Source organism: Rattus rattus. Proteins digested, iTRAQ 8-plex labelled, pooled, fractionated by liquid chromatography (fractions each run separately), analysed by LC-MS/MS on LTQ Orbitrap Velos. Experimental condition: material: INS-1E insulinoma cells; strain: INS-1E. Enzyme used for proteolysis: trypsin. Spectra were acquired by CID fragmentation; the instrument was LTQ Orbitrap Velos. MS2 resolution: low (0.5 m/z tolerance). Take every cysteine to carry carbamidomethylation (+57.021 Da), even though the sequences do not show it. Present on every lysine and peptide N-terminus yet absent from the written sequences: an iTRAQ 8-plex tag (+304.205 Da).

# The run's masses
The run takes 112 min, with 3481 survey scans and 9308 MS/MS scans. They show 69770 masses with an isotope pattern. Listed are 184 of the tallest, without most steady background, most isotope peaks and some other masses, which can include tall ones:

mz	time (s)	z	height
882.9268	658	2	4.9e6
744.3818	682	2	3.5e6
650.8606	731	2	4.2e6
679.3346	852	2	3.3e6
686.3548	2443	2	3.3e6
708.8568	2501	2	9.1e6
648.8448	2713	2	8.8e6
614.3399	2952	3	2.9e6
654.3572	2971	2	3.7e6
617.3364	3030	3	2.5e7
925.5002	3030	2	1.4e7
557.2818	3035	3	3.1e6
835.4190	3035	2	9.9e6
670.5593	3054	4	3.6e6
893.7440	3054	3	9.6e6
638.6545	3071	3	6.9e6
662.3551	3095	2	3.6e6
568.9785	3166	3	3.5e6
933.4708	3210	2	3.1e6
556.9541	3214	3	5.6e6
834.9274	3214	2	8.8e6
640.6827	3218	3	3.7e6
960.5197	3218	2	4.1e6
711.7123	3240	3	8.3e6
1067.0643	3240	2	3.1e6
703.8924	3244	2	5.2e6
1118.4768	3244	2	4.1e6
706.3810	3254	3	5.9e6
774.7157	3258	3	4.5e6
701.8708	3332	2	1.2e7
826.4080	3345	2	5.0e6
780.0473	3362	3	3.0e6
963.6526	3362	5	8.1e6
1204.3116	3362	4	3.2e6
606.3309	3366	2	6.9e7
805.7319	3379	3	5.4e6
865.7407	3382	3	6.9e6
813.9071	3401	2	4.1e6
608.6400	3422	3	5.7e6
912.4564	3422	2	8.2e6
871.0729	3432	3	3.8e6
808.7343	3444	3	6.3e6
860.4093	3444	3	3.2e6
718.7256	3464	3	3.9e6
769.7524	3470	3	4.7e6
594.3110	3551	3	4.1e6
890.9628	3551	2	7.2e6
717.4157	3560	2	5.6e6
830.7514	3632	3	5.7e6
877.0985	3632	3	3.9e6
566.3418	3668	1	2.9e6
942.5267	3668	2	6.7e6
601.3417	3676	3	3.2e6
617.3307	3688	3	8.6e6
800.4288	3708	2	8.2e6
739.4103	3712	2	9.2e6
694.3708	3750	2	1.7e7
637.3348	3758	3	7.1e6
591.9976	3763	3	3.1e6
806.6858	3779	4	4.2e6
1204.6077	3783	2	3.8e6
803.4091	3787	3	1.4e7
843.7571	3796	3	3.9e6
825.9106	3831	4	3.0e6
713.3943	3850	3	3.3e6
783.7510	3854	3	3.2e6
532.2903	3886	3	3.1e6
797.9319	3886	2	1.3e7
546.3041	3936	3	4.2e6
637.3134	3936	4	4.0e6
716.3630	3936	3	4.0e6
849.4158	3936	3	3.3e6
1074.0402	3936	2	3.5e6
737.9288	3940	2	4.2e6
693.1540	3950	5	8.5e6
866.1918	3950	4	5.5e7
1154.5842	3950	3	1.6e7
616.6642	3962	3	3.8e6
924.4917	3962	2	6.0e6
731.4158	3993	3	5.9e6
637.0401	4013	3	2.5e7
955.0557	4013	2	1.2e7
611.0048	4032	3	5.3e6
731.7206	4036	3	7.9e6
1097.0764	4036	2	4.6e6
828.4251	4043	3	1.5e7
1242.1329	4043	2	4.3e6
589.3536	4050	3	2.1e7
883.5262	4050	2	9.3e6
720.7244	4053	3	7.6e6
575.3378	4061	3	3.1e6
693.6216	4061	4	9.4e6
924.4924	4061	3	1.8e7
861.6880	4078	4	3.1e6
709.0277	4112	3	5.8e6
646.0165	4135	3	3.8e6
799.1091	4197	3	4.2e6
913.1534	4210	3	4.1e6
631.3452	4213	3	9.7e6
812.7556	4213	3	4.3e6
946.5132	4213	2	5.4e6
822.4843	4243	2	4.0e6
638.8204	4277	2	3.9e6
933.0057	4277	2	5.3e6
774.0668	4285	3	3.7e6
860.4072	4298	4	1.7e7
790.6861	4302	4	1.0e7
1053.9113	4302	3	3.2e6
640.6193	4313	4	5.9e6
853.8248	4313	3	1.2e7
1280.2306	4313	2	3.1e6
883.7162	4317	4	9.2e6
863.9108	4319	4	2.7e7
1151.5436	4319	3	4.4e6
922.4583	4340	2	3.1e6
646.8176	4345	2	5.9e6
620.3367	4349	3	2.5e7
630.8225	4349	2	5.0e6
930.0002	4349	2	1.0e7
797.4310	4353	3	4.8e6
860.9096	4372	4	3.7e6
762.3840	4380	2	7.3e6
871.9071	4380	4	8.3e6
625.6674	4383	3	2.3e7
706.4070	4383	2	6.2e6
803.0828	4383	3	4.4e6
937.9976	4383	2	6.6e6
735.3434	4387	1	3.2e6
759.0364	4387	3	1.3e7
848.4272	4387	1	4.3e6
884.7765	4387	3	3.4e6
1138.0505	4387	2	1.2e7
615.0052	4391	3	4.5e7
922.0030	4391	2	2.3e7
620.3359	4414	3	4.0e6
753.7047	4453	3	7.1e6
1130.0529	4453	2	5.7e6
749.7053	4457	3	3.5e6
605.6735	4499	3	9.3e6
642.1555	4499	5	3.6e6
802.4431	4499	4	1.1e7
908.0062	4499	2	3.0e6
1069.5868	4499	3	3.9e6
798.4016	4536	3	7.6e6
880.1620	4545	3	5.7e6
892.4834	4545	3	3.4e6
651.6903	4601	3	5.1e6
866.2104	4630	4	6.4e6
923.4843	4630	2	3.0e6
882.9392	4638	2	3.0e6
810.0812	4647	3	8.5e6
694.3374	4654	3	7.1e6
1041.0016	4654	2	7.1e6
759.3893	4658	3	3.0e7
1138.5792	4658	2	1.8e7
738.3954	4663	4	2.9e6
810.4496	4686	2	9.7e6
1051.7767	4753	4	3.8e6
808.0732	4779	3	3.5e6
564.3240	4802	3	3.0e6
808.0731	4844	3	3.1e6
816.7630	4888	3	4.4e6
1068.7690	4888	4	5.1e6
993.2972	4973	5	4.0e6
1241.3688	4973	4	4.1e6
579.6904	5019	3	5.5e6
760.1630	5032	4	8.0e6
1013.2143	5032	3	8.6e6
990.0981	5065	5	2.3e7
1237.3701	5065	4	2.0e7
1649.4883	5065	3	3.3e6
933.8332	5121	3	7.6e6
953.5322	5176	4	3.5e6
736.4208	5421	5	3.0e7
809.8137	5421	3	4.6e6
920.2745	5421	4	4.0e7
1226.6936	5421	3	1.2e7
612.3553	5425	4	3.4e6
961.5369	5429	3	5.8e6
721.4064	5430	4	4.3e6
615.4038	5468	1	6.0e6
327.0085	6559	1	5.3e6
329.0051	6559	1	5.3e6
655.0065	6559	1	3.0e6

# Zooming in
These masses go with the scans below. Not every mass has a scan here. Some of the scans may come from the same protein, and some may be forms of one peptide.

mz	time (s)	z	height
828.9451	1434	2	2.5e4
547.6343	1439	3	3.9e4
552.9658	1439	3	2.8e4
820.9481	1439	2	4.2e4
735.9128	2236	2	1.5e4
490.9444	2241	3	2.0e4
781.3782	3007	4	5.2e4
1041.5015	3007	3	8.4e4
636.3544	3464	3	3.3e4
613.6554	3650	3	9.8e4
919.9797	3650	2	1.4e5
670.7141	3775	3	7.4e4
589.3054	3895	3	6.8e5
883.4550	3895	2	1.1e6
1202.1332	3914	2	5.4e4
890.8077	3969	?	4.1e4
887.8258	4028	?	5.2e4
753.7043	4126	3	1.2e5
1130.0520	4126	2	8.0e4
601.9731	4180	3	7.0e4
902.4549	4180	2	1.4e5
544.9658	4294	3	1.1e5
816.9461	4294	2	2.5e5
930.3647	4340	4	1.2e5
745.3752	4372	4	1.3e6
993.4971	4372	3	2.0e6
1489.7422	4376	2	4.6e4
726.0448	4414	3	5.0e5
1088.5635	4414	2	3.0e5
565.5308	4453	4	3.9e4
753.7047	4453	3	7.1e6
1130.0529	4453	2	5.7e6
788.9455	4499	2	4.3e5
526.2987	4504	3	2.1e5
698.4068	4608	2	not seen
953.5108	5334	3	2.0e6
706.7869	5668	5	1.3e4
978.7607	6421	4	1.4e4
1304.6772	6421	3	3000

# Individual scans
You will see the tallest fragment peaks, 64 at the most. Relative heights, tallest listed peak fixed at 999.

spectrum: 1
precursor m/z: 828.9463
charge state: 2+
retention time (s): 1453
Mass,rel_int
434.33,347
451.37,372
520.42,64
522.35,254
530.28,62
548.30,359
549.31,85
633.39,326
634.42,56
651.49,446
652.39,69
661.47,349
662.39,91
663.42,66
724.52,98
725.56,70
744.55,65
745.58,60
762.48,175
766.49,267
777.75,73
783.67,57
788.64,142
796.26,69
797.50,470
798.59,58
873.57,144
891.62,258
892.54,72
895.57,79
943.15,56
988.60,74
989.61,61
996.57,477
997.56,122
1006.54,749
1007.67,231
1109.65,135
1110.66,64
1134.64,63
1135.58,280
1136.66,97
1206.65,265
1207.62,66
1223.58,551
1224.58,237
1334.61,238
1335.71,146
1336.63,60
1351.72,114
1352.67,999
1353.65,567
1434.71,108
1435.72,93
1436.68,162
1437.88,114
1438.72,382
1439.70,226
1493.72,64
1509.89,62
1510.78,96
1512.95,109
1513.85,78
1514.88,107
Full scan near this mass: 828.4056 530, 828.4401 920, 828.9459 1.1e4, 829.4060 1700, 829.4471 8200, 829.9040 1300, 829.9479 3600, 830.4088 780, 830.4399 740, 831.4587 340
Candidates:
  ENITEDEAK - 99%
Fragment matches: {"b1": 434.33, "y1": 451.37, "a2": 520.42, "y2": 522.35, "b2-H2O": 530.28, "b2": 548.30, "b2 isotope": 549.31, "a3": 633.39, "y3": 651.49, "y3 isotope": 652.39, "b3": 661.47, "b3 isotope": 662.39, "b4-H2O": 744.55, "b4": 762.48, "y4": 766.49, "b5-H2O": 873.57, "b5": 891.62, "b5 isotope": 892.54, "y5": 895.57, "b6-H2O": 988.60, "y6": 996.57, "y6 isotope": 997.56, "b6": 1006.54, "b6 isotope": 1007.67, "y7": 1109.65, "y7 isotope": 1110.66, "b7": 1135.58, "b7 isotope": 1136.66, "b8": 1206.65, "b8 isotope": 1207.62, "y8": 1223.58, "y8 isotope": 1224.58}

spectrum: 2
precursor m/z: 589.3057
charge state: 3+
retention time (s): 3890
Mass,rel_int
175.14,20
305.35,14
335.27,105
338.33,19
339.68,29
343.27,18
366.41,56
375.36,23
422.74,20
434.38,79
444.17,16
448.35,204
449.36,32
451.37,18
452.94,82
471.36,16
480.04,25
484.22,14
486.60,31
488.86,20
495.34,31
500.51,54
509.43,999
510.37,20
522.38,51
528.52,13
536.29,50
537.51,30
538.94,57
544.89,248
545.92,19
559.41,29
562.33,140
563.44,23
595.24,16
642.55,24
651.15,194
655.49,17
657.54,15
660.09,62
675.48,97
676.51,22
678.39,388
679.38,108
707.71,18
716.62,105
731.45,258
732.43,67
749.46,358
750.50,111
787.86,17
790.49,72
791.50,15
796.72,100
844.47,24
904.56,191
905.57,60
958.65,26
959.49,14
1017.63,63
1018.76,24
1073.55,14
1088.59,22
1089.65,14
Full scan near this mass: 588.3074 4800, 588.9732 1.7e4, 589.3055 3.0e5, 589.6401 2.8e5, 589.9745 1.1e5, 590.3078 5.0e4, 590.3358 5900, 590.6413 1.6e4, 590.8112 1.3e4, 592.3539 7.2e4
Candidates:
  EQIDNLATELCR - 99%
Fragment matches: {"y1": 175.14, "y2": 335.27, "y6-H2O++": 366.41, "y6++": 375.36, "b1": 434.38, "y3": 448.35, "y3 isotope": 449.36, "b5++": 452.94, "b6-H2O++": 500.51, "b6++": 509.43, "b7++": 544.89, "y4-H2O": 559.41, "b2": 562.33, "b2 isotope": 563.44, "b9-H2O++": 651.15, "b9++": 660.09, "b3": 675.48, "b3 isotope": 676.51, "y5": 678.39, "y5 isotope": 679.38, "b10++": 716.62, "y6-H2O": 731.45, "y6": 749.46, "y6 isotope": 750.50, "b4": 790.49, "b4 isotope": 791.50, "b11++": 796.72, "y7-H2O": 844.47, "b5": 904.56, "b5 isotope": 905.57, "y8-H2O": 958.65, "y8-H2O isotope": 959.49, "b6": 1017.63, "b6 isotope": 1018.76, "b7": 1088.59, "b7 isotope": 1089.65}

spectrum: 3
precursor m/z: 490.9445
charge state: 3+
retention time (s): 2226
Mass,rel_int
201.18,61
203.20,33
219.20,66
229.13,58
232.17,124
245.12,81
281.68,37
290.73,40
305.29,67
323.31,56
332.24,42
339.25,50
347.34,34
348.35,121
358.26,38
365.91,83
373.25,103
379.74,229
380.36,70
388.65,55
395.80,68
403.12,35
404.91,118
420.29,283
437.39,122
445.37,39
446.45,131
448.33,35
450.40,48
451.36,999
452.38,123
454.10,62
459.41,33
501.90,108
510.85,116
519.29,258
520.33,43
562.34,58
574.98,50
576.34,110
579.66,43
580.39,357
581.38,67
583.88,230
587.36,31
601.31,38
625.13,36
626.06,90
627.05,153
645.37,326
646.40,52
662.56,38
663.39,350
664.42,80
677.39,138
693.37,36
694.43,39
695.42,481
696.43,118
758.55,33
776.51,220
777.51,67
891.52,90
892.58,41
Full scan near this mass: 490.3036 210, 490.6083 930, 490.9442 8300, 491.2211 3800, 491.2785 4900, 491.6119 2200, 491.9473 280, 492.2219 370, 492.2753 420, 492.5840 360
Candidates:
  DVGSLDEK - 99%
Fragment matches: {"y2++": 290.73, "b4++": 332.24, "y3++": 348.35, "b5-H2O++": 379.74, "y4++": 404.91, "b1": 420.29, "b6-H2O++": 437.39, "b6++": 446.45, "y5++": 448.33, "y1": 451.36, "y1 isotope": 452.38, "b7-H2O++": 501.90, "b7++": 510.85, "b2": 519.29, "b2 isotope": 520.33, "y2-H2O": 562.34, "b3": 576.34, "y2": 580.39, "y2 isotope": 581.38, "b4-H2O": 645.37, "b4-H2O isotope": 646.40, "b4": 663.39, "b4 isotope": 664.42, "y3-H2O": 677.39, "y3": 695.42, "y3 isotope": 696.43, "b5": 776.51, "b5 isotope": 777.51, "b6": 891.52, "b6 isotope": 892.58}

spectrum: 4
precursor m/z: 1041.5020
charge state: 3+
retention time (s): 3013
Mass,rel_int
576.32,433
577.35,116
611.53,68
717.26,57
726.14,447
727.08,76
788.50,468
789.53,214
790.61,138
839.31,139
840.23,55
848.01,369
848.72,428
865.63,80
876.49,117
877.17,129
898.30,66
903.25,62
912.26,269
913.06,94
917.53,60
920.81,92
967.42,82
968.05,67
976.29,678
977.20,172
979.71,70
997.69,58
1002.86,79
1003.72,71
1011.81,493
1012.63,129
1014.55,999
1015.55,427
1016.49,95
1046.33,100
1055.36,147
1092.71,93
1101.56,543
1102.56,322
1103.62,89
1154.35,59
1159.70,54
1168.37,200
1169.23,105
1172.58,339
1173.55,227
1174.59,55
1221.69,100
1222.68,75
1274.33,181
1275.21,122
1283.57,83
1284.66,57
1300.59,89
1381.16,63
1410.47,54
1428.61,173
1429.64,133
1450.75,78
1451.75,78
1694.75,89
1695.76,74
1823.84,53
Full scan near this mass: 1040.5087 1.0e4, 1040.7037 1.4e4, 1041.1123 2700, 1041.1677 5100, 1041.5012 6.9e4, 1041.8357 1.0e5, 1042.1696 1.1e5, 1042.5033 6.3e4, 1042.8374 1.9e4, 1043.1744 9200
Candidates:
  LRYQNLENDEDGAQASPEPDGGVSTR - 99%
Fragment matches: {"y6": 576.32, "y6 isotope": 577.35, "b7++": 611.53, "b9++": 726.14, "y8": 788.50, "y8 isotope": 789.53, "b11++": 848.01, "b4": 865.63, "b12++": 876.49, "b13++": 912.26, "y9": 917.53, "b14++": 976.29, "b5": 979.71, "b15++": 1011.81, "y10": 1014.55, "y10 isotope": 1015.55, "b16++": 1055.36, "b6": 1092.71, "y11": 1101.56, "y11 isotope": 1102.56, "b18++": 1168.37, "y12": 1172.58, "y12 isotope": 1173.55, "b7": 1221.69, "b7 isotope": 1222.68, "b20++": 1274.33, "y13-NH3": 1283.57, "y13-NH3 isotope": 1284.66, "y13": 1300.59, "y15": 1428.61, "y15 isotope": 1429.64, "b9": 1450.75, "b9 isotope": 1451.75, "b11": 1694.75, "b11 isotope": 1695.76}

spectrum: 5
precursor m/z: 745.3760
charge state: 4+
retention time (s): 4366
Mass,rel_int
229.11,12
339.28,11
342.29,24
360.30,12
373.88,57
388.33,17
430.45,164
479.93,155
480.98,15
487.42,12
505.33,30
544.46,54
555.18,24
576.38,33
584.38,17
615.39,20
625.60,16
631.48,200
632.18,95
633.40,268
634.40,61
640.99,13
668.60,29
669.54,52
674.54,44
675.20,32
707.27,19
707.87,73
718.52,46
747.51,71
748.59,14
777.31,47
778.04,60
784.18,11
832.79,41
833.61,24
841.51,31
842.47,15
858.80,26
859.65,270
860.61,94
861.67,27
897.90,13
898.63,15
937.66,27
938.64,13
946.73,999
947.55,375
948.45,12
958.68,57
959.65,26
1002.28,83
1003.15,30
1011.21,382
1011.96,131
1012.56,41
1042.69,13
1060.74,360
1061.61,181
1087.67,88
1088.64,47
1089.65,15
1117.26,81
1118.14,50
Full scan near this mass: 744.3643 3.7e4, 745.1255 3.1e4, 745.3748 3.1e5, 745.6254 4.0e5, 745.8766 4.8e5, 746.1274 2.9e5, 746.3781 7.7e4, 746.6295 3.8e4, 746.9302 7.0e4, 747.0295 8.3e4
Candidates:
  TVAGIIVEPIQSEGGDNHASDDFFR - 99%
Fragment matches: {"b6++": 430.45, "b7++": 479.93, "b2": 505.33, "b3": 576.38, "b4-H2O": 615.39, "y17+++": 631.48, "b4": 633.40, "b4 isotope": 634.40, "y12++": 669.54, "a5": 718.52, "y14++": 777.31, "b6": 859.65, "b6 isotope": 860.61, "y17++": 946.73, "b7": 958.68, "b7 isotope": 959.65, "y18-H2O++ or y18-NH3++": 1002.28, "y18++": 1011.21, "y19++": 1060.74, "b8": 1087.67, "b8 isotope": 1088.64, "y20++": 1117.26}

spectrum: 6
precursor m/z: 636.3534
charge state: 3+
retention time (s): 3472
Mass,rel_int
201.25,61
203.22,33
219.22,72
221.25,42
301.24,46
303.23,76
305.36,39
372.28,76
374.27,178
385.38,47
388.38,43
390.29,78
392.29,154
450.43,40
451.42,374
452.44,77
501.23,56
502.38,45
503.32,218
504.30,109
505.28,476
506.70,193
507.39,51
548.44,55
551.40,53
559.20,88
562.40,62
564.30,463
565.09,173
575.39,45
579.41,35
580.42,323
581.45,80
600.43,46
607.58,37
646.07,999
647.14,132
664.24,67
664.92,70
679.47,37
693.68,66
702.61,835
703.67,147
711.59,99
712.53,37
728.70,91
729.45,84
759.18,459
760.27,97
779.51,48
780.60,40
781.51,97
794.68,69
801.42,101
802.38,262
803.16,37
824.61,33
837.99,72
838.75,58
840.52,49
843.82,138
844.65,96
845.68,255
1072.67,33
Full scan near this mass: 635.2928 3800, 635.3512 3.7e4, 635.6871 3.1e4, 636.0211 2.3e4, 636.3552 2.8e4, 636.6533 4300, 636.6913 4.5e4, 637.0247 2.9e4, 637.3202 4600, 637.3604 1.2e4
Candidates: none found

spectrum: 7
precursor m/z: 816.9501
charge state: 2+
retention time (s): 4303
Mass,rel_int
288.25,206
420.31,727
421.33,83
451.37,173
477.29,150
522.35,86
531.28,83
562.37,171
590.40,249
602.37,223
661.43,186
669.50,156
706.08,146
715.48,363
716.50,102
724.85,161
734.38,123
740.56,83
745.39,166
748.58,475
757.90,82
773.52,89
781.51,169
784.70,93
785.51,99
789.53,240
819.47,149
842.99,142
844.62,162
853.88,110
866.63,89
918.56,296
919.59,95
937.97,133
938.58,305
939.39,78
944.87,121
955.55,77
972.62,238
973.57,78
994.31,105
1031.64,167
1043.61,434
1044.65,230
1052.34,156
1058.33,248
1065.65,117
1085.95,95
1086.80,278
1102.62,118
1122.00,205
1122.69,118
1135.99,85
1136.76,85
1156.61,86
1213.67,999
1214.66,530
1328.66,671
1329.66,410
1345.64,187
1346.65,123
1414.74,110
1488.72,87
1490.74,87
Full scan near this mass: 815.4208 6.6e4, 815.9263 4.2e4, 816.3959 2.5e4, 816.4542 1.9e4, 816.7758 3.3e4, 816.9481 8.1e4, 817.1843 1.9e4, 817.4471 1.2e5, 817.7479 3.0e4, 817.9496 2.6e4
Candidates:
  DGLAQELANEIR - 90%
Fragment matches: {"y2": 288.25, "b1": 420.31, "b1 isotope": 421.33, "b2": 477.29, "y9++": 522.35, "y4": 531.28, "a3": 562.37, "b3": 590.40, "y5": 602.37, "b4": 661.43, "y6": 715.48, "y6 isotope": 716.50, "b5": 789.53, "y7": 844.62, "b6": 918.56, "b6 isotope": 919.59, "y8-NH3": 955.55, "y8": 972.62, "y8 isotope": 973.57, "b7": 1031.64, "y9": 1043.61, "y9 isotope": 1044.65, "b8": 1102.62, "y10": 1156.61, "y11": 1213.67, "y11 isotope": 1214.66, "b10-NH3": 1328.66, "b10-NH3 isotope": 1329.66, "b10": 1345.64, "b10 isotope": 1346.65}

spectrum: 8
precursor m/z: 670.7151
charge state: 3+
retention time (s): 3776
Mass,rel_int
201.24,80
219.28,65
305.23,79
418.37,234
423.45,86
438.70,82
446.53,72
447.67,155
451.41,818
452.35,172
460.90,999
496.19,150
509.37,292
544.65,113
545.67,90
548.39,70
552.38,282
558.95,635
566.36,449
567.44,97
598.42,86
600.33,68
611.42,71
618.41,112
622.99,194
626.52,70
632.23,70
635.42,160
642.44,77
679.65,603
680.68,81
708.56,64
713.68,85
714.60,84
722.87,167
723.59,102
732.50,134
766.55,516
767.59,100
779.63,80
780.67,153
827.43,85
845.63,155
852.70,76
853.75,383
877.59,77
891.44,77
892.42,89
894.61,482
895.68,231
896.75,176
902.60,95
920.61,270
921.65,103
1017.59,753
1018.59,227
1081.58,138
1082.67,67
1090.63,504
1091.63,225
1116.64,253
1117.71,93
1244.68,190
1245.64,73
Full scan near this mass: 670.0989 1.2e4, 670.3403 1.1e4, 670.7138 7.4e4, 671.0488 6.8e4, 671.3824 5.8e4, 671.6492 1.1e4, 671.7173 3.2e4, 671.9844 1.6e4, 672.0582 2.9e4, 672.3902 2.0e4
Candidates:
  IAENLGDVQISDK - 99%
Fragment matches: {"b1": 418.37, "b5++": 423.45, "y1": 451.41, "y1 isotope": 452.35, "b7++": 509.37, "y2-H2O": 548.39, "b8++": 558.95, "y2": 566.36, "y2 isotope": 567.44, "b3-H2O": 600.33, "b3": 618.41, "b9++": 622.99, "y3-H2O": 635.42, "b10++": 679.65, "b11++": 722.87, "b4": 732.50, "y4": 766.55, "y4 isotope": 767.59, "b12++": 780.67, "b5": 845.63, "y5-NH3": 877.59, "y5": 894.61, "y5 isotope": 895.68, "b6": 902.60, "b7": 1017.59, "b7 isotope": 1018.59, "b8": 1116.64, "b8 isotope": 1117.71, "b9": 1244.68, "b9 isotope": 1245.64}

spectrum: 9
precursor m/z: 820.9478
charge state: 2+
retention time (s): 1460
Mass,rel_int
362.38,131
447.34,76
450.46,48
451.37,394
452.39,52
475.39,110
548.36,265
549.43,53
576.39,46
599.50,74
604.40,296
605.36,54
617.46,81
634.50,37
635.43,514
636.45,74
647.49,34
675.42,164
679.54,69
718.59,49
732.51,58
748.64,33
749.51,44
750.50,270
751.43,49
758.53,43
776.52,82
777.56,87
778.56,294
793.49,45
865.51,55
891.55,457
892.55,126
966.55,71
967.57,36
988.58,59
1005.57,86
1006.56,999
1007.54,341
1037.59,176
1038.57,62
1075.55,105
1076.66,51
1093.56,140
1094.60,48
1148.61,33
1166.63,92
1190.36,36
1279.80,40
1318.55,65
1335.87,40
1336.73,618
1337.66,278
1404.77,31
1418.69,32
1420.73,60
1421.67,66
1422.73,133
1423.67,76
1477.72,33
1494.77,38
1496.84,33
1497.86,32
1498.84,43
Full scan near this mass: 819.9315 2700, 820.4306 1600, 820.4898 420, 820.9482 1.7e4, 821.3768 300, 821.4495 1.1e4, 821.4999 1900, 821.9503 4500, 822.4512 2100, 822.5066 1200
Candidates:
  GLEATDDSPK - 99%
Fragment matches: {"b1": 362.38, "a2": 447.34, "y1": 451.37, "y1 isotope": 452.39, "b2": 475.39, "y2": 548.36, "y2 isotope": 549.43, "a3": 576.39, "b3": 604.40, "b3 isotope": 605.36, "y3-H2O": 617.46, "y3": 635.43, "y3 isotope": 636.45, "a4": 647.49, "b4": 675.42, "y4-H2O": 732.51, "y4": 750.50, "y4 isotope": 751.43, "b5-H2O": 758.53, "b5": 776.52, "y5": 865.51, "b6": 891.55, "b6 isotope": 892.55, "y6": 966.55, "y6 isotope": 967.57, "b7-H2O": 988.58, "b7": 1006.56, "b7 isotope": 1007.54, "y7": 1037.59, "y7 isotope": 1038.57, "b8-H2O": 1075.55, "b8-H2O isotope": 1076.66, "b8": 1093.56, "b8 isotope": 1094.60, "y8-H2O": 1148.61, "y8": 1166.63, "y9": 1279.80}

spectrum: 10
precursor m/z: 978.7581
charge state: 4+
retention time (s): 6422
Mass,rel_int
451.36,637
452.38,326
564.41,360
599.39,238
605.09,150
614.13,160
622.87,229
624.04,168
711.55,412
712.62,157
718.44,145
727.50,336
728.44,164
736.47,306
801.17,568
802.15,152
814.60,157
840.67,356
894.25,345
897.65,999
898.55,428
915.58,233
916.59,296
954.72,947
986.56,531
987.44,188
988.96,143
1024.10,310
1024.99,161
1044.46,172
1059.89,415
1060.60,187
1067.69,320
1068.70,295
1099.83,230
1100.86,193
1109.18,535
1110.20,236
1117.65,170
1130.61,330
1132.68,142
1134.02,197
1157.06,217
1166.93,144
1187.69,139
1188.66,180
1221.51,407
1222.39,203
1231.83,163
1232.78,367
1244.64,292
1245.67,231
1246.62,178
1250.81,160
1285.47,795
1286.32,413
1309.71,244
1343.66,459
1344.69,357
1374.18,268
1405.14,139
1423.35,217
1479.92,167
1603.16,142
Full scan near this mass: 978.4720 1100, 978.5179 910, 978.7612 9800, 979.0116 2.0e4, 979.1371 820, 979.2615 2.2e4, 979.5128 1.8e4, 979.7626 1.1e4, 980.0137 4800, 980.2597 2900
Candidates:
  M(+15.99)FQSTAGSGGVQEDALM(+15.99)AVSTLVEVLGGEFLK - 99%
Fragment matches: {"y1": 451.36, "y2": 564.41, "b2": 599.39, "y3": 711.55, "y3 isotope": 712.62, "b3": 727.50, "b3 isotope": 728.44, "b4": 814.60, "y4": 840.67, "y5": 897.65, "y5 isotope": 898.55, "b5": 915.58, "y6": 954.72, "b6": 986.56, "b6 isotope": 987.44, "b17++": 1024.10, "b18++": 1059.89, "y7": 1067.69, "b19++": 1109.18, "b8": 1130.61, "y19++": 1157.06, "b9": 1187.69, "y20++": 1221.51, "b10": 1244.64, "b10 isotope": 1245.67, "b22-H2O++": 1250.81, "y21++": 1285.47, "b11": 1343.66, "b11 isotope": 1344.69, "b25++": 1423.35, "b26++": 1479.92}

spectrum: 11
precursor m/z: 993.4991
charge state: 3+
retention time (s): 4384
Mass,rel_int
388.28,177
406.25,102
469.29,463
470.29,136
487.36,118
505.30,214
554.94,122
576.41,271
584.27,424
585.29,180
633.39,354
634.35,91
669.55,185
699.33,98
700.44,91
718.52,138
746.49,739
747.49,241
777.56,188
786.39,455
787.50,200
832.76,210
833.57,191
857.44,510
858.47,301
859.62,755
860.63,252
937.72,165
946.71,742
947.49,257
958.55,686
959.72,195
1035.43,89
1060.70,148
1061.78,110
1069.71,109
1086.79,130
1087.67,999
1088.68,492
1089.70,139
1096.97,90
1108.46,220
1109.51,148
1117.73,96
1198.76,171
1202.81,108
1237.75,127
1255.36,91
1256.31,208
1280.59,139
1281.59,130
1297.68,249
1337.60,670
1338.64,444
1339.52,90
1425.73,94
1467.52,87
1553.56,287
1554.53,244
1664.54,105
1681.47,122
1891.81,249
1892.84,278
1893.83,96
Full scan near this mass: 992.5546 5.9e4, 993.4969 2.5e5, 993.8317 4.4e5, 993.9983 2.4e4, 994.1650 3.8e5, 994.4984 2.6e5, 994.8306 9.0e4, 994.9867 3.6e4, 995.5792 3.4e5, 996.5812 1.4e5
The same neutral mass as scan 5, at another charge and at about the same time. Recurring here: that scan's b4, b6, b7, b8, y12++, y14++, y17++ and y19++.
Candidates:
  TVAGIIVEPIQSEGGDNHASDDFFR - 99%
Fragment matches: {"b1": 406.25, "y3": 469.29, "y3 isotope": 470.29, "b2-H2O": 487.36, "b2": 505.30, "y9++": 554.94, "b3": 576.41, "y4": 584.27, "y4 isotope": 585.29, "b4": 633.39, "b4 isotope": 634.35, "y12++": 669.55, "y5": 699.33, "a5": 718.52, "b5": 746.49, "b5 isotope": 747.49, "y14++": 777.56, "y6": 786.39, "y6 isotope": 787.50, "y7": 857.44, "y7 isotope": 858.47, "b6": 859.62, "b6 isotope": 860.63, "y17++": 946.71, "b7": 958.55, "b7 isotope": 959.72, "y19++": 1060.70, "b8-H2O": 1069.71, "b8": 1087.67, "b8 isotope": 1088.68, "b19++": 1096.97, "y9": 1108.46, "y9 isotope": 1109.51, "y23++": 1237.75, "y11": 1280.59, "y11 isotope": 1281.59, "b10": 1297.68, "y12": 1337.60, "y12 isotope": 1338.64, "b11": 1425.73, "y14": 1553.56, "y14 isotope": 1554.53, "y17": 1891.81, "y17 isotope": 1892.84}

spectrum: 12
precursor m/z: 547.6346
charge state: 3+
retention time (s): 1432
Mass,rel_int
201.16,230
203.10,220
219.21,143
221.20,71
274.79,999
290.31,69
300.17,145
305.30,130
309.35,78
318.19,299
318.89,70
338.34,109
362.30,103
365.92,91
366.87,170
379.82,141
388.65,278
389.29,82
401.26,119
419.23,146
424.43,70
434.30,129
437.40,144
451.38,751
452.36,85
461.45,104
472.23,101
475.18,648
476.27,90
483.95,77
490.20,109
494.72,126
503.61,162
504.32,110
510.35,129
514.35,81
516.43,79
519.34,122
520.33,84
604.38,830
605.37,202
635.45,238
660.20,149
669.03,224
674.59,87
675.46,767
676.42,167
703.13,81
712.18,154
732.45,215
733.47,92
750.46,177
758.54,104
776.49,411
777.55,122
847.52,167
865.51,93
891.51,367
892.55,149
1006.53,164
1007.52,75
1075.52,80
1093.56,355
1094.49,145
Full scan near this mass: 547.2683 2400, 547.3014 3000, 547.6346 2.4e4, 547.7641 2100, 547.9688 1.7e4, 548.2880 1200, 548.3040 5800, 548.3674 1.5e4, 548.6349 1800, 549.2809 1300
Same neutral mass as scan 9, in a different charge state and at about the same time. The peaks in common include scan 9's b5, b6, b7, b8, y1, y3, y4 and y5.
Candidates:
  GLEATDDSPK - 99%
Fragment matches: {"y2++": 274.79, "y3-H2O++": 309.35, "y3++": 318.19, "b1": 362.30, "b5-H2O++": 379.82, "y5-H2O++": 424.43, "y1-NH3": 434.30, "b6-H2O++": 437.40, "y1": 451.38, "y1 isotope": 452.36, "y6++": 483.95, "y7++": 519.34, "b3": 604.38, "b3 isotope": 605.37, "y3": 635.45, "b4": 675.46, "b4 isotope": 676.42, "y4-H2O": 732.45, "y4": 750.46, "b5": 776.49, "b5 isotope": 777.55, "y5-H2O": 847.52, "y5": 865.51, "b6": 891.51, "b6 isotope": 892.55, "b7": 1006.53, "b7 isotope": 1007.52, "b8-H2O": 1075.52, "b8": 1093.56, "b8 isotope": 1094.49}

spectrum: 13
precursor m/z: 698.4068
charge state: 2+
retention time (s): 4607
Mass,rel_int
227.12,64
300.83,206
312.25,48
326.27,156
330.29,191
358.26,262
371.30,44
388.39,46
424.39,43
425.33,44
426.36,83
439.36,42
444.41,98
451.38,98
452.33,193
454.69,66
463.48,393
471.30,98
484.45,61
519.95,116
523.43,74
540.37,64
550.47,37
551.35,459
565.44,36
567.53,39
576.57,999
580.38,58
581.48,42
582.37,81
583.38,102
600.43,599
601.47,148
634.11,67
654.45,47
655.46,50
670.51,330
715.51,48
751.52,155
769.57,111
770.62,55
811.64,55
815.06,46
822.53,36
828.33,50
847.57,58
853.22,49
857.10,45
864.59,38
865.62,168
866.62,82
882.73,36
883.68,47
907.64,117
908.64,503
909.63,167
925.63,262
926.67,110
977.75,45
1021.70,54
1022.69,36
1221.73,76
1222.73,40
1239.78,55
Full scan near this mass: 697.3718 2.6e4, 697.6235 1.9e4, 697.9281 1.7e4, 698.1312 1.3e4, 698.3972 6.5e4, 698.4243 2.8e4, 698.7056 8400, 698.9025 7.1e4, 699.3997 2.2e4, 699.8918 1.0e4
Candidates: unknown

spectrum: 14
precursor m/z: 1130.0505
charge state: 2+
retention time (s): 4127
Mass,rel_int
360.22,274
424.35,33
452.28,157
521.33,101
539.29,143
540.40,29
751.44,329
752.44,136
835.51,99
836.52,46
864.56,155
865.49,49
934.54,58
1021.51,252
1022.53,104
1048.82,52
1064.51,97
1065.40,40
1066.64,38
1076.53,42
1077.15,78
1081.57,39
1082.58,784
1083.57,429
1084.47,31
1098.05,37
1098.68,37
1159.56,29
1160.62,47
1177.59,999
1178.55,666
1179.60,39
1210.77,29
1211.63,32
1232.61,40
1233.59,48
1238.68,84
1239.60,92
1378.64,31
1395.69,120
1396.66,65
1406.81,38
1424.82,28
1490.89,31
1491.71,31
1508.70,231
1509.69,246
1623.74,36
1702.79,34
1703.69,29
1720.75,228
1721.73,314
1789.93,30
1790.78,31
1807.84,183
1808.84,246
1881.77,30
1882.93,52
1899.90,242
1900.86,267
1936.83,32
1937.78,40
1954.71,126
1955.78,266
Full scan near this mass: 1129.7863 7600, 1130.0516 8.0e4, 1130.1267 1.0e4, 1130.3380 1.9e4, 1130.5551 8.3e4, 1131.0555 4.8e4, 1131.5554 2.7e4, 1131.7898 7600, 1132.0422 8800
Candidates:
  FSPDLW(+31.99)GVSVCTVDGQR - 90%
Fragment matches: {"y3": 360.22, "a1": 424.35, "b1": 452.28, "b2-H2O": 521.33, "b2": 539.29, "b2 isotope": 540.40, "b4": 751.44, "b4 isotope": 752.44, "y7": 835.51, "b5": 864.56, "b5 isotope": 865.49, "y8": 934.54, "y9": 1021.51, "y9 isotope": 1022.53, "b6-H2O": 1064.51, "b6-H2O isotope": 1065.40, "b6": 1082.58, "b6 isotope": 1083.57, "y11-H2O": 1159.56, "y11-NH3": 1160.62, "y11": 1177.59, "y11 isotope": 1178.55, "b8": 1238.68, "y12-NH3": 1378.64, "y12": 1395.69, "y12 isotope": 1396.66, "b10-H2O": 1406.81, "b10": 1424.82, "y13": 1508.70, "y13 isotope": 1509.69, "y14": 1623.74, "y15-H2O": 1702.79, "y15-H2O isotope": 1703.69, "y15": 1720.75, "y16-H2O": 1789.93, "y16": 1807.84, "y16 isotope": 1808.84, "b14-H2O": 1881.77, "b14-NH3": 1882.93, "b14": 1899.90, "b14 isotope": 1900.86}

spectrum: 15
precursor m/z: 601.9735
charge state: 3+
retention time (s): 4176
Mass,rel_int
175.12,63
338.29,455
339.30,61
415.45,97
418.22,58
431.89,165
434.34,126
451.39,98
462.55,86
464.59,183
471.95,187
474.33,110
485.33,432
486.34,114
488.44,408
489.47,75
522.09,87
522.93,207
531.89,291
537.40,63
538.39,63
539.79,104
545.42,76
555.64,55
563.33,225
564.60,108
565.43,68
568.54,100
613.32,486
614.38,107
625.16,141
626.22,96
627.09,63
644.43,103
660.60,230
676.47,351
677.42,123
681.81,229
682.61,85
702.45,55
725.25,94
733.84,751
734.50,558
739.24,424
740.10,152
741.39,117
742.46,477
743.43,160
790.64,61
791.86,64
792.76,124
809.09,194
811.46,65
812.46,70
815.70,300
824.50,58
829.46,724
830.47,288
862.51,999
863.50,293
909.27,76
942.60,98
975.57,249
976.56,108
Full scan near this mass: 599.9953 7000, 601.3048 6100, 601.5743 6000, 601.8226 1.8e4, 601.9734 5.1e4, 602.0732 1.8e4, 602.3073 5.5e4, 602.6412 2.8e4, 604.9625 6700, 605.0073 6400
Candidates:
  EELGELSEQFYR - 99%
Fragment matches: {"y1": 175.12, "y2": 338.29, "y6++": 415.45, "b1": 434.34, "y7++": 471.95, "y3": 485.33, "y3 isotope": 486.34, "b6++": 488.44, "b7-H2O++": 522.93, "b7++": 531.89, "b2-H2O": 545.42, "b2": 563.33, "y4": 613.32, "y4 isotope": 614.38, "b9++": 660.60, "b3": 676.47, "b3 isotope": 677.42, "b10++": 733.84, "y5": 742.46, "y5 isotope": 743.43, "y6-H2O": 811.46, "y6-NH3": 812.46, "b11++": 815.70, "y6": 829.46, "y6 isotope": 830.47, "b5": 862.51, "b5 isotope": 863.50, "y7": 942.60, "b6": 975.57, "b6 isotope": 976.56}

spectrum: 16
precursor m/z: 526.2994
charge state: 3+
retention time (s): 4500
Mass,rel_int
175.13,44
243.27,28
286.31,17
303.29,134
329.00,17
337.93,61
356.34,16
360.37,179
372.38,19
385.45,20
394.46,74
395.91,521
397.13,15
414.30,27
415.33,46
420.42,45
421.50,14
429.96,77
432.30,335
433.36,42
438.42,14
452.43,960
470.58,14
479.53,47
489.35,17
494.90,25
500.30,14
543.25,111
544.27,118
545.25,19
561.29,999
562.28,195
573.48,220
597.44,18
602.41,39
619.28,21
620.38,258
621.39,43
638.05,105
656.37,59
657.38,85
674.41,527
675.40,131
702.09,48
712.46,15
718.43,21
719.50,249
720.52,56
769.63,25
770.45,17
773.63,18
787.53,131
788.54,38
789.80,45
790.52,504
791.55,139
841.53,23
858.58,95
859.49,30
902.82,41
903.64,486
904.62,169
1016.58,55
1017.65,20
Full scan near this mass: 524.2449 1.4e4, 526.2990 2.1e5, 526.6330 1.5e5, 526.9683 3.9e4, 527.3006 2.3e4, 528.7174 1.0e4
Candidates:
  DSLVALLEEQR - 99%
Fragment matches: {"y1": 175.13, "y2": 303.29, "y5++": 337.93, "b4++": 360.37, "y6-H2O++": 385.45, "y6++": 394.46, "b5++": 395.91, "y3-H2O": 414.30, "y3-NH3": 415.33, "b1": 420.42, "b1 isotope": 421.50, "y7++": 429.96, "y3": 432.30, "y3 isotope": 433.36, "b6++": 452.43, "y8++": 479.53, "y4-H2O": 543.25, "y4-NH3": 544.27, "y4-NH3 isotope": 545.25, "y4": 561.29, "y4 isotope": 562.28, "b8++": 573.48, "b3-H2O": 602.41, "b3": 620.38, "b3 isotope": 621.39, "b9++": 638.05, "y5-H2O": 656.37, "y5-NH3": 657.38, "y5": 674.41, "y5 isotope": 675.40, "b10++": 702.09, "b4": 719.50, "b4 isotope": 720.52, "y6": 787.53, "y6 isotope": 788.54, "b5": 790.52, "b5 isotope": 791.55, "y7-NH3": 841.53, "y7": 858.58, "y7 isotope": 859.49, "b6": 903.64, "b6 isotope": 904.62, "b7": 1016.58, "b7 isotope": 1017.65}

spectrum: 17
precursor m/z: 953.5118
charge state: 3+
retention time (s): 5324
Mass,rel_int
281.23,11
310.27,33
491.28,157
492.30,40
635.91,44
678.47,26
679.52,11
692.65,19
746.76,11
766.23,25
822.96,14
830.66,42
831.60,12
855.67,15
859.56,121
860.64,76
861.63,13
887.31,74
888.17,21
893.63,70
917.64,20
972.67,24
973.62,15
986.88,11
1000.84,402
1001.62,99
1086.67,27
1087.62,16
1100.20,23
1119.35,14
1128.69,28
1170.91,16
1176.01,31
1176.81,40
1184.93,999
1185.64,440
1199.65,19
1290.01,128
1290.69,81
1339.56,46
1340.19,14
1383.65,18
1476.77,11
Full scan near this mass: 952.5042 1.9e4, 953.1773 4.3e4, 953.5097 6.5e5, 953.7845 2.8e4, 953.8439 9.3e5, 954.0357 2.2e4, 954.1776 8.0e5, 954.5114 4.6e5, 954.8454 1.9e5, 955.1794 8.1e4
Candidates: unidentified

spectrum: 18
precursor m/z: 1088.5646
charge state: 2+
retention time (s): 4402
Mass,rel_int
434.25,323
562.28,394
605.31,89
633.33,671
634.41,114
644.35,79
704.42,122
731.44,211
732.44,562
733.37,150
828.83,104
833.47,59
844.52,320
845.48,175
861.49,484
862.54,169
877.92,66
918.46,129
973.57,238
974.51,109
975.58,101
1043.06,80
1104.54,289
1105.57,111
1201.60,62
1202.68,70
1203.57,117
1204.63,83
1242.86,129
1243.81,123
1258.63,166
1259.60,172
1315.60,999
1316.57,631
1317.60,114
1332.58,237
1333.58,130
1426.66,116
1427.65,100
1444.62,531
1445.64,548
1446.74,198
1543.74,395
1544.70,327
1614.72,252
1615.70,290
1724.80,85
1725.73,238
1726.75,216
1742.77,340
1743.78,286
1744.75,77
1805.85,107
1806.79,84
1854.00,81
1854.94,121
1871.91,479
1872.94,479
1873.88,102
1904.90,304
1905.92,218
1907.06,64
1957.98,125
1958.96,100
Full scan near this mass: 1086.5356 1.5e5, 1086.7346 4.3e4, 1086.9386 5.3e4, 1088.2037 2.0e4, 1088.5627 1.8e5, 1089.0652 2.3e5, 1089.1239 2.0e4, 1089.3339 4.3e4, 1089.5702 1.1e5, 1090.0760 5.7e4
Candidates:
  EQAVEGGEVELSCLVPR - 99%
Fragment matches: {"b1": 434.25, "b2": 562.28, "a3": 605.31, "b3": 633.33, "b3 isotope": 634.41, "y5": 644.35, "a4": 704.42, "y6": 731.44, "b4": 732.44, "b4 isotope": 733.37, "a5": 833.47, "y7": 844.52, "y7 isotope": 845.48, "b5": 861.49, "b5 isotope": 862.54, "b6": 918.46, "y8": 973.57, "y8 isotope": 974.51, "b8": 1104.54, "b8 isotope": 1105.57, "y10": 1201.60, "b9": 1203.57, "b9 isotope": 1204.63, "y11": 1258.63, "y12": 1315.60, "y12 isotope": 1316.57, "b10": 1332.58, "b10 isotope": 1333.58, "y13-H2O": 1426.66, "y13-H2O isotope": 1427.65, "y13": 1444.62, "b11": 1445.64, "b11 isotope": 1446.74, "y14": 1543.74, "y14 isotope": 1544.70, "y15": 1614.72, "y15 isotope": 1615.70, "y16-H2O": 1724.80, "y16-NH3": 1725.73, "y16-NH3 isotope": 1726.75, "y16": 1742.77, "y16 isotope": 1743.78, "b14": 1805.85, "b14 isotope": 1806.79, "b15": 1904.90, "b15 isotope": 1905.92}

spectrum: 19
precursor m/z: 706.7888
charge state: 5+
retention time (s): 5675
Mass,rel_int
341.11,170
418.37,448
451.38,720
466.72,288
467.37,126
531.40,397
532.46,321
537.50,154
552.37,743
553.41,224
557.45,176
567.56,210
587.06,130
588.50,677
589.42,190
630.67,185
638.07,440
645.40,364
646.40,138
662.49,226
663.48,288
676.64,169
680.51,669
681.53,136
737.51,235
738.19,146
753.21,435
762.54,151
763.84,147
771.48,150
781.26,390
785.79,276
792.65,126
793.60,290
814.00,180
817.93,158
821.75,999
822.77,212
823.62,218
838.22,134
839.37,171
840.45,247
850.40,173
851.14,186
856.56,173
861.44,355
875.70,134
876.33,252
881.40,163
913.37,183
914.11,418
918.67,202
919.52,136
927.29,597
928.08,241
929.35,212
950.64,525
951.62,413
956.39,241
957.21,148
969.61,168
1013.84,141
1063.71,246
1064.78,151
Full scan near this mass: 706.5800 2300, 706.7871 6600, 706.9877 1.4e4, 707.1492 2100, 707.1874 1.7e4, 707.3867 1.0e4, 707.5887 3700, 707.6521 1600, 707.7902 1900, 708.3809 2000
Candidates: no peptide assigned

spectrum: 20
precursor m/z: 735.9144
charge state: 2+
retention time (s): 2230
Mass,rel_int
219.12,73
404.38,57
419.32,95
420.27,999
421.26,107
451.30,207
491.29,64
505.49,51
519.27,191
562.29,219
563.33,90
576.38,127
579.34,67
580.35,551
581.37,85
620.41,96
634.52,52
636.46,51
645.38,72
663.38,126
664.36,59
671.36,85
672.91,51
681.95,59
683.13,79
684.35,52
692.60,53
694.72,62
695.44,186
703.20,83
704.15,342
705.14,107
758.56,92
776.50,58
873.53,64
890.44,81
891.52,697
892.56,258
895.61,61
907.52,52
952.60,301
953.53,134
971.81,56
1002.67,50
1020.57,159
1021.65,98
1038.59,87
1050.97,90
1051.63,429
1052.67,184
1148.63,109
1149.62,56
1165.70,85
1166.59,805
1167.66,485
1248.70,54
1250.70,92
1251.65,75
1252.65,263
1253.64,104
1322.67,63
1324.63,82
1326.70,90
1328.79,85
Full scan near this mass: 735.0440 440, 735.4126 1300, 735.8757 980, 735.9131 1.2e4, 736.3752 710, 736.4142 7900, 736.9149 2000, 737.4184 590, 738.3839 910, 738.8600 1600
The same neutral mass as scan 3, in a different charge state and at about the same time. Shared peaks include scan 3's b2, b3, b4, b5, b6, y1, y2 and y3.
Candidates:
  DVGSLDEK - 99%
Fragment matches: {"b1": 420.27, "b1 isotope": 421.26, "y1": 451.30, "a2": 491.29, "b2": 519.27, "y2-H2O": 562.29, "b3": 576.38, "y2": 580.35, "y2 isotope": 581.37, "b4-H2O": 645.38, "b4": 663.38, "b4 isotope": 664.36, "y3": 695.44, "b5-H2O": 758.56, "b5": 776.50, "b6-H2O": 873.53, "b6": 891.52, "b6 isotope": 892.56, "y5": 895.61, "y6": 952.60, "y6 isotope": 953.53, "b7-H2O": 1002.67, "b7": 1020.57, "b7 isotope": 1021.65, "y7": 1051.63, "y7 isotope": 1052.67}

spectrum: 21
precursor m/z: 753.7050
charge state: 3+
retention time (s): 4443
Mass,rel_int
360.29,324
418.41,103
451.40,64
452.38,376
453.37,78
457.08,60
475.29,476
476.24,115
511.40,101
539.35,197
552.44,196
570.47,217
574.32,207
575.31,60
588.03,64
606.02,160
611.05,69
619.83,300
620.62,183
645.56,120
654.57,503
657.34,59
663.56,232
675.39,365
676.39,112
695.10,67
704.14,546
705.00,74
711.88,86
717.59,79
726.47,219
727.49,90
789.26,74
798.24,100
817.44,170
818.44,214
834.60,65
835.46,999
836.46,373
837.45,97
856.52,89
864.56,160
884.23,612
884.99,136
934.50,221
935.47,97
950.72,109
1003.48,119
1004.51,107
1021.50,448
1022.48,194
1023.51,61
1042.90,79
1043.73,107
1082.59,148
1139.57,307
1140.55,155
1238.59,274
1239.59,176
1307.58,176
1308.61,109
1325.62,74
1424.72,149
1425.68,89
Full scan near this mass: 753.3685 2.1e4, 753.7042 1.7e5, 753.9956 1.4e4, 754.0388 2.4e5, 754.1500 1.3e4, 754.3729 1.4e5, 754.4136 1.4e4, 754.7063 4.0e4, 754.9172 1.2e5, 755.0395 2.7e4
The same neutral mass as scan 14, at another charge, but 5 min later. The peaks in common include scan 14's b5, b6, b8, b10, y3, y7, y8 and y9.
Candidates:
  FSPDLW(+31.99)GVSVCTVDGQR - 90%
Fragment matches: {"y3": 360.29, "y7++": 418.41, "b1": 452.38, "b1 isotope": 453.37, "y4": 475.29, "y4 isotope": 476.24, "a2 or y9++": 511.40, "b2": 539.35, "b7++": 570.47, "y5": 574.32, "y5 isotope": 575.31, "b8-H2O++": 611.05, "b8++": 619.83, "b9-H2O++": 654.57, "y6-H2O": 657.34, "b9++": 663.56, "y6": 675.39, "y6 isotope": 676.39, "b10-H2O++": 704.14, "y7-H2O": 817.44, "y7-NH3": 818.44, "b12-H2O++": 834.60, "y7": 835.46, "y7 isotope": 836.46, "b5": 864.56, "b13-H2O++": 884.23, "y8": 934.50, "y8 isotope": 935.47, "b14++": 950.72, "y9-H2O": 1003.48, "y9": 1021.50, "y9 isotope": 1022.48, "b16++": 1042.90, "b6": 1082.59, "b7": 1139.57, "b7 isotope": 1140.55, "b8": 1238.59, "b8 isotope": 1239.59, "b9": 1325.62, "b10": 1424.72, "b10 isotope": 1425.68}

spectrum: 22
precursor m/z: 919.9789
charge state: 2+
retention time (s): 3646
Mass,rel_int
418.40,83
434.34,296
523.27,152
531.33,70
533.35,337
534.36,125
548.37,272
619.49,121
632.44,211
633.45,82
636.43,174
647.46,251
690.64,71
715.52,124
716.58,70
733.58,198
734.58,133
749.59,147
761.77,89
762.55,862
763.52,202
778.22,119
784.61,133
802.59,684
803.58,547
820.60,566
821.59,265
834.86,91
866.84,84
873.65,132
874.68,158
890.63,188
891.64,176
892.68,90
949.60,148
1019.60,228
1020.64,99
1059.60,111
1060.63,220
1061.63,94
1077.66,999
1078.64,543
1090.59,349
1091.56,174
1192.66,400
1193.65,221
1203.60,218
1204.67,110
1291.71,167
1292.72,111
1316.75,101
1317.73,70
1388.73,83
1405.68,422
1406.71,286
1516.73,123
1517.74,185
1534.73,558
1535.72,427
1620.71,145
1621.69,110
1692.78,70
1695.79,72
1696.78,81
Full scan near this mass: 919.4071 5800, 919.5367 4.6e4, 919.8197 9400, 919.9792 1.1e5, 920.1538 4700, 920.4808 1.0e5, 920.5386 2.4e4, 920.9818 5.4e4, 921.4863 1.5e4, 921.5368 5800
Candidates:
  ENVDQEALLNYAR - 99%
Fragment matches: {"b1": 434.34, "y4": 523.27, "b2-NH3": 531.33, "b2": 548.37, "a3": 619.49, "y5": 636.43, "b3": 647.46, "y6": 749.59, "b4": 762.55, "b4 isotope": 763.52, "y7": 820.60, "y7 isotope": 821.59, "b5-NH3": 873.65, "b5": 890.63, "y8": 949.60, "b6": 1019.60, "b6 isotope": 1020.64, "y9-H2O": 1059.60, "y9-NH3": 1060.63, "y9-NH3 isotope": 1061.63, "y9": 1077.66, "y9 isotope": 1078.64, "b7": 1090.59, "b7 isotope": 1091.56, "y10": 1192.66, "y10 isotope": 1193.65, "b8": 1203.60, "b8 isotope": 1204.67, "y11": 1291.71, "y11 isotope": 1292.72, "b9": 1316.75, "b9 isotope": 1317.73, "y12-NH3": 1388.73, "y12": 1405.68, "y12 isotope": 1406.71}

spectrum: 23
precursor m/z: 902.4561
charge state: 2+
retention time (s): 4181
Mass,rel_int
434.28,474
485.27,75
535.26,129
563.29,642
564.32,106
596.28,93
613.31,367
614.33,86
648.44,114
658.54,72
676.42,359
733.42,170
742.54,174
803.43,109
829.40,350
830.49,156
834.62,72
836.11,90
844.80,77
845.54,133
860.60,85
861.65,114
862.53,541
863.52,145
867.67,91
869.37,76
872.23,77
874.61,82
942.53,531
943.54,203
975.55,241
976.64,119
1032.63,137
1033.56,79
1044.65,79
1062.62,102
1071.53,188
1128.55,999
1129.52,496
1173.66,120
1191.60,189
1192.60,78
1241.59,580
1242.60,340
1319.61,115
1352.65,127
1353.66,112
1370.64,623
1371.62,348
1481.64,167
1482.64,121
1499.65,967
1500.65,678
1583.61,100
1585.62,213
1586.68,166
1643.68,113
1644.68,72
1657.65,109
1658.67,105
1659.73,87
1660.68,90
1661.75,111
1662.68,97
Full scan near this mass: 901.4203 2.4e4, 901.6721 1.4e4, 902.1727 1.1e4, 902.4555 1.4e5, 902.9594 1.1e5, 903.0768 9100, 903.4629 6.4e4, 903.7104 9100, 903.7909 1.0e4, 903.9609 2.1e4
Same neutral mass as scan 15, at another charge and at about the same time. Shared peaks include scan 15's b3, b5, b6, y3, y4, y5, y6 and y7.
Candidates:
  EELGELSEQFYR - 99%
Fragment matches: {"b1": 434.28, "y3": 485.27, "a2": 535.26, "b2": 563.29, "b2 isotope": 564.32, "y4-NH3": 596.28, "y4": 613.31, "y4 isotope": 614.33, "a3": 648.44, "b3-H2O": 658.54, "b3": 676.42, "b4": 733.42, "y5": 742.54, "y6": 829.40, "y6 isotope": 830.49, "a5": 834.62, "b5": 862.53, "b5 isotope": 863.52, "y7": 942.53, "y7 isotope": 943.54, "b6": 975.55, "b6 isotope": 976.64, "b7-H2O": 1044.65, "b7": 1062.62, "y8": 1071.53, "y9": 1128.55, "y9 isotope": 1129.52, "b8-H2O": 1173.66, "b8": 1191.60, "b8 isotope": 1192.60, "y10": 1241.59, "y10 isotope": 1242.60, "b9": 1319.61, "y11-H2O": 1352.65, "y11": 1370.64, "y11 isotope": 1371.62}

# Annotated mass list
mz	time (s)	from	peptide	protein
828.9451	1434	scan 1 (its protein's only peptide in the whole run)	ENITEDEAK	Brox (rests on one peptide)
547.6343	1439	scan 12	GLEATDDSPK	Aars1
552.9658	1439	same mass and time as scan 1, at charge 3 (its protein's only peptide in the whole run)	ENITEDEAK	Brox (rests on one peptide)
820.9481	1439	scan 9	GLEATDDSPK	Aars1
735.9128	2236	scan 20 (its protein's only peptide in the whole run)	DVGSLDEK	S100a13 (rests on one peptide)
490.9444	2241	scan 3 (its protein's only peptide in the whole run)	DVGSLDEK	S100a13 (rests on one peptide)
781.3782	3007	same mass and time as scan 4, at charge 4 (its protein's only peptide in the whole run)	LRYQNLENDEDGAQASPEPDGGVSTR	Tmem134 (rests on one peptide)
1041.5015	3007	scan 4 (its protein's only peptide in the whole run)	LRYQNLENDEDGAQASPEPDGGVSTR	Tmem134 (rests on one peptide)
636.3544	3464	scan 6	unlabelled	-
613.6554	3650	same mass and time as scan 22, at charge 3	ENVDQEALLNYAR	Mical3
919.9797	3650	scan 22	ENVDQEALLNYAR	Mical3
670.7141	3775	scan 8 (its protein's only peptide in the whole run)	IAENLGDVQISDK	Clpb (rests on one peptide)
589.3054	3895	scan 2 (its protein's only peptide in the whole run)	EQIDNLATELCR	Snapin (rests on one peptide)
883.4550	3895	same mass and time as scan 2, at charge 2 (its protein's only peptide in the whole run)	EQIDNLATELCR	Snapin (rests on one peptide)
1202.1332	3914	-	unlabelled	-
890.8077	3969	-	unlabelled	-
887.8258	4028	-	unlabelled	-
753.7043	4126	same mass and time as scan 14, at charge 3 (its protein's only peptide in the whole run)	FSPDLW(+31.99)GVSVCTVDGQR	Gls (rests on one peptide)
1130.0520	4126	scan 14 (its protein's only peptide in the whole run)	FSPDLW(+31.99)GVSVCTVDGQR	Gls (rests on one peptide)
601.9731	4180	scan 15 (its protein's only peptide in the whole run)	EELGELSEQFYR	Lonp2 (rests on one peptide)
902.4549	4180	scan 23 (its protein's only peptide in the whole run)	EELGELSEQFYR	Lonp2 (rests on one peptide)
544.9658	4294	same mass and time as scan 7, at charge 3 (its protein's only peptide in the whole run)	DGLAQELANEIR	Arhgap5 (rests on one peptide)
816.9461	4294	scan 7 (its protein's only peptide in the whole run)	DGLAQELANEIR	Arhgap5 (rests on one peptide)
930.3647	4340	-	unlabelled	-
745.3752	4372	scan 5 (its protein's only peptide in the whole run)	TVAGIIVEPIQSEGGDNHASDDFFR	Abat (rests on one peptide)
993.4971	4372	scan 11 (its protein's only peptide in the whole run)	TVAGIIVEPIQSEGGDNHASDDFFR	Abat (rests on one peptide)
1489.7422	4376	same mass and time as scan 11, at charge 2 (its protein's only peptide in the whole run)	TVAGIIVEPIQSEGGDNHASDDFFR	Abat (rests on one peptide)
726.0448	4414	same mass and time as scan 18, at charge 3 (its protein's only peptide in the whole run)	EQAVEGGEVELSCLVPR	Cadm4 (rests on one peptide)
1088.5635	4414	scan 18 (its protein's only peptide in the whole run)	EQAVEGGEVELSCLVPR	Cadm4 (rests on one peptide)
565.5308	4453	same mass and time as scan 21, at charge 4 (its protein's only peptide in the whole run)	FSPDLW(+31.99)GVSVCTVDGQR	Gls (rests on one peptide)
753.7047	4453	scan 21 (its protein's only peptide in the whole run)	FSPDLW(+31.99)GVSVCTVDGQR	Gls (rests on one peptide)
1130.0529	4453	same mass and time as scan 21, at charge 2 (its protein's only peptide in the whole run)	FSPDLW(+31.99)GVSVCTVDGQR	Gls (rests on one peptide)
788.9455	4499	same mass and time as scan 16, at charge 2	DSLVALLEEQR	Mical3
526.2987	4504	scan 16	DSLVALLEEQR	Mical3
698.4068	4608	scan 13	unlabelled	-
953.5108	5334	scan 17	unlabelled	-
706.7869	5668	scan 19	unlabelled	-
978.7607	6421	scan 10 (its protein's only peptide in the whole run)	M(+15.99)FQSTAGSGGVQEDALM(+15.99)AVSTLVEVLGGEFLK	Kpnb1 (rests on one peptide)
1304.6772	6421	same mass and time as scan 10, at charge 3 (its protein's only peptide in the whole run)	M(+15.99)FQSTAGSGGVQEDALM(+15.99)AVSTLVEVLGGEFLK	Kpnb1 (rests on one peptide)

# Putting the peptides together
- Scans 16 and 22: 2 peptides of F-actin monooxygenase (Mical3, A0A8I6A4K7, Rattus norvegicus). These scans cover residues 328-340 and 2166-2176 of its 2200 residues.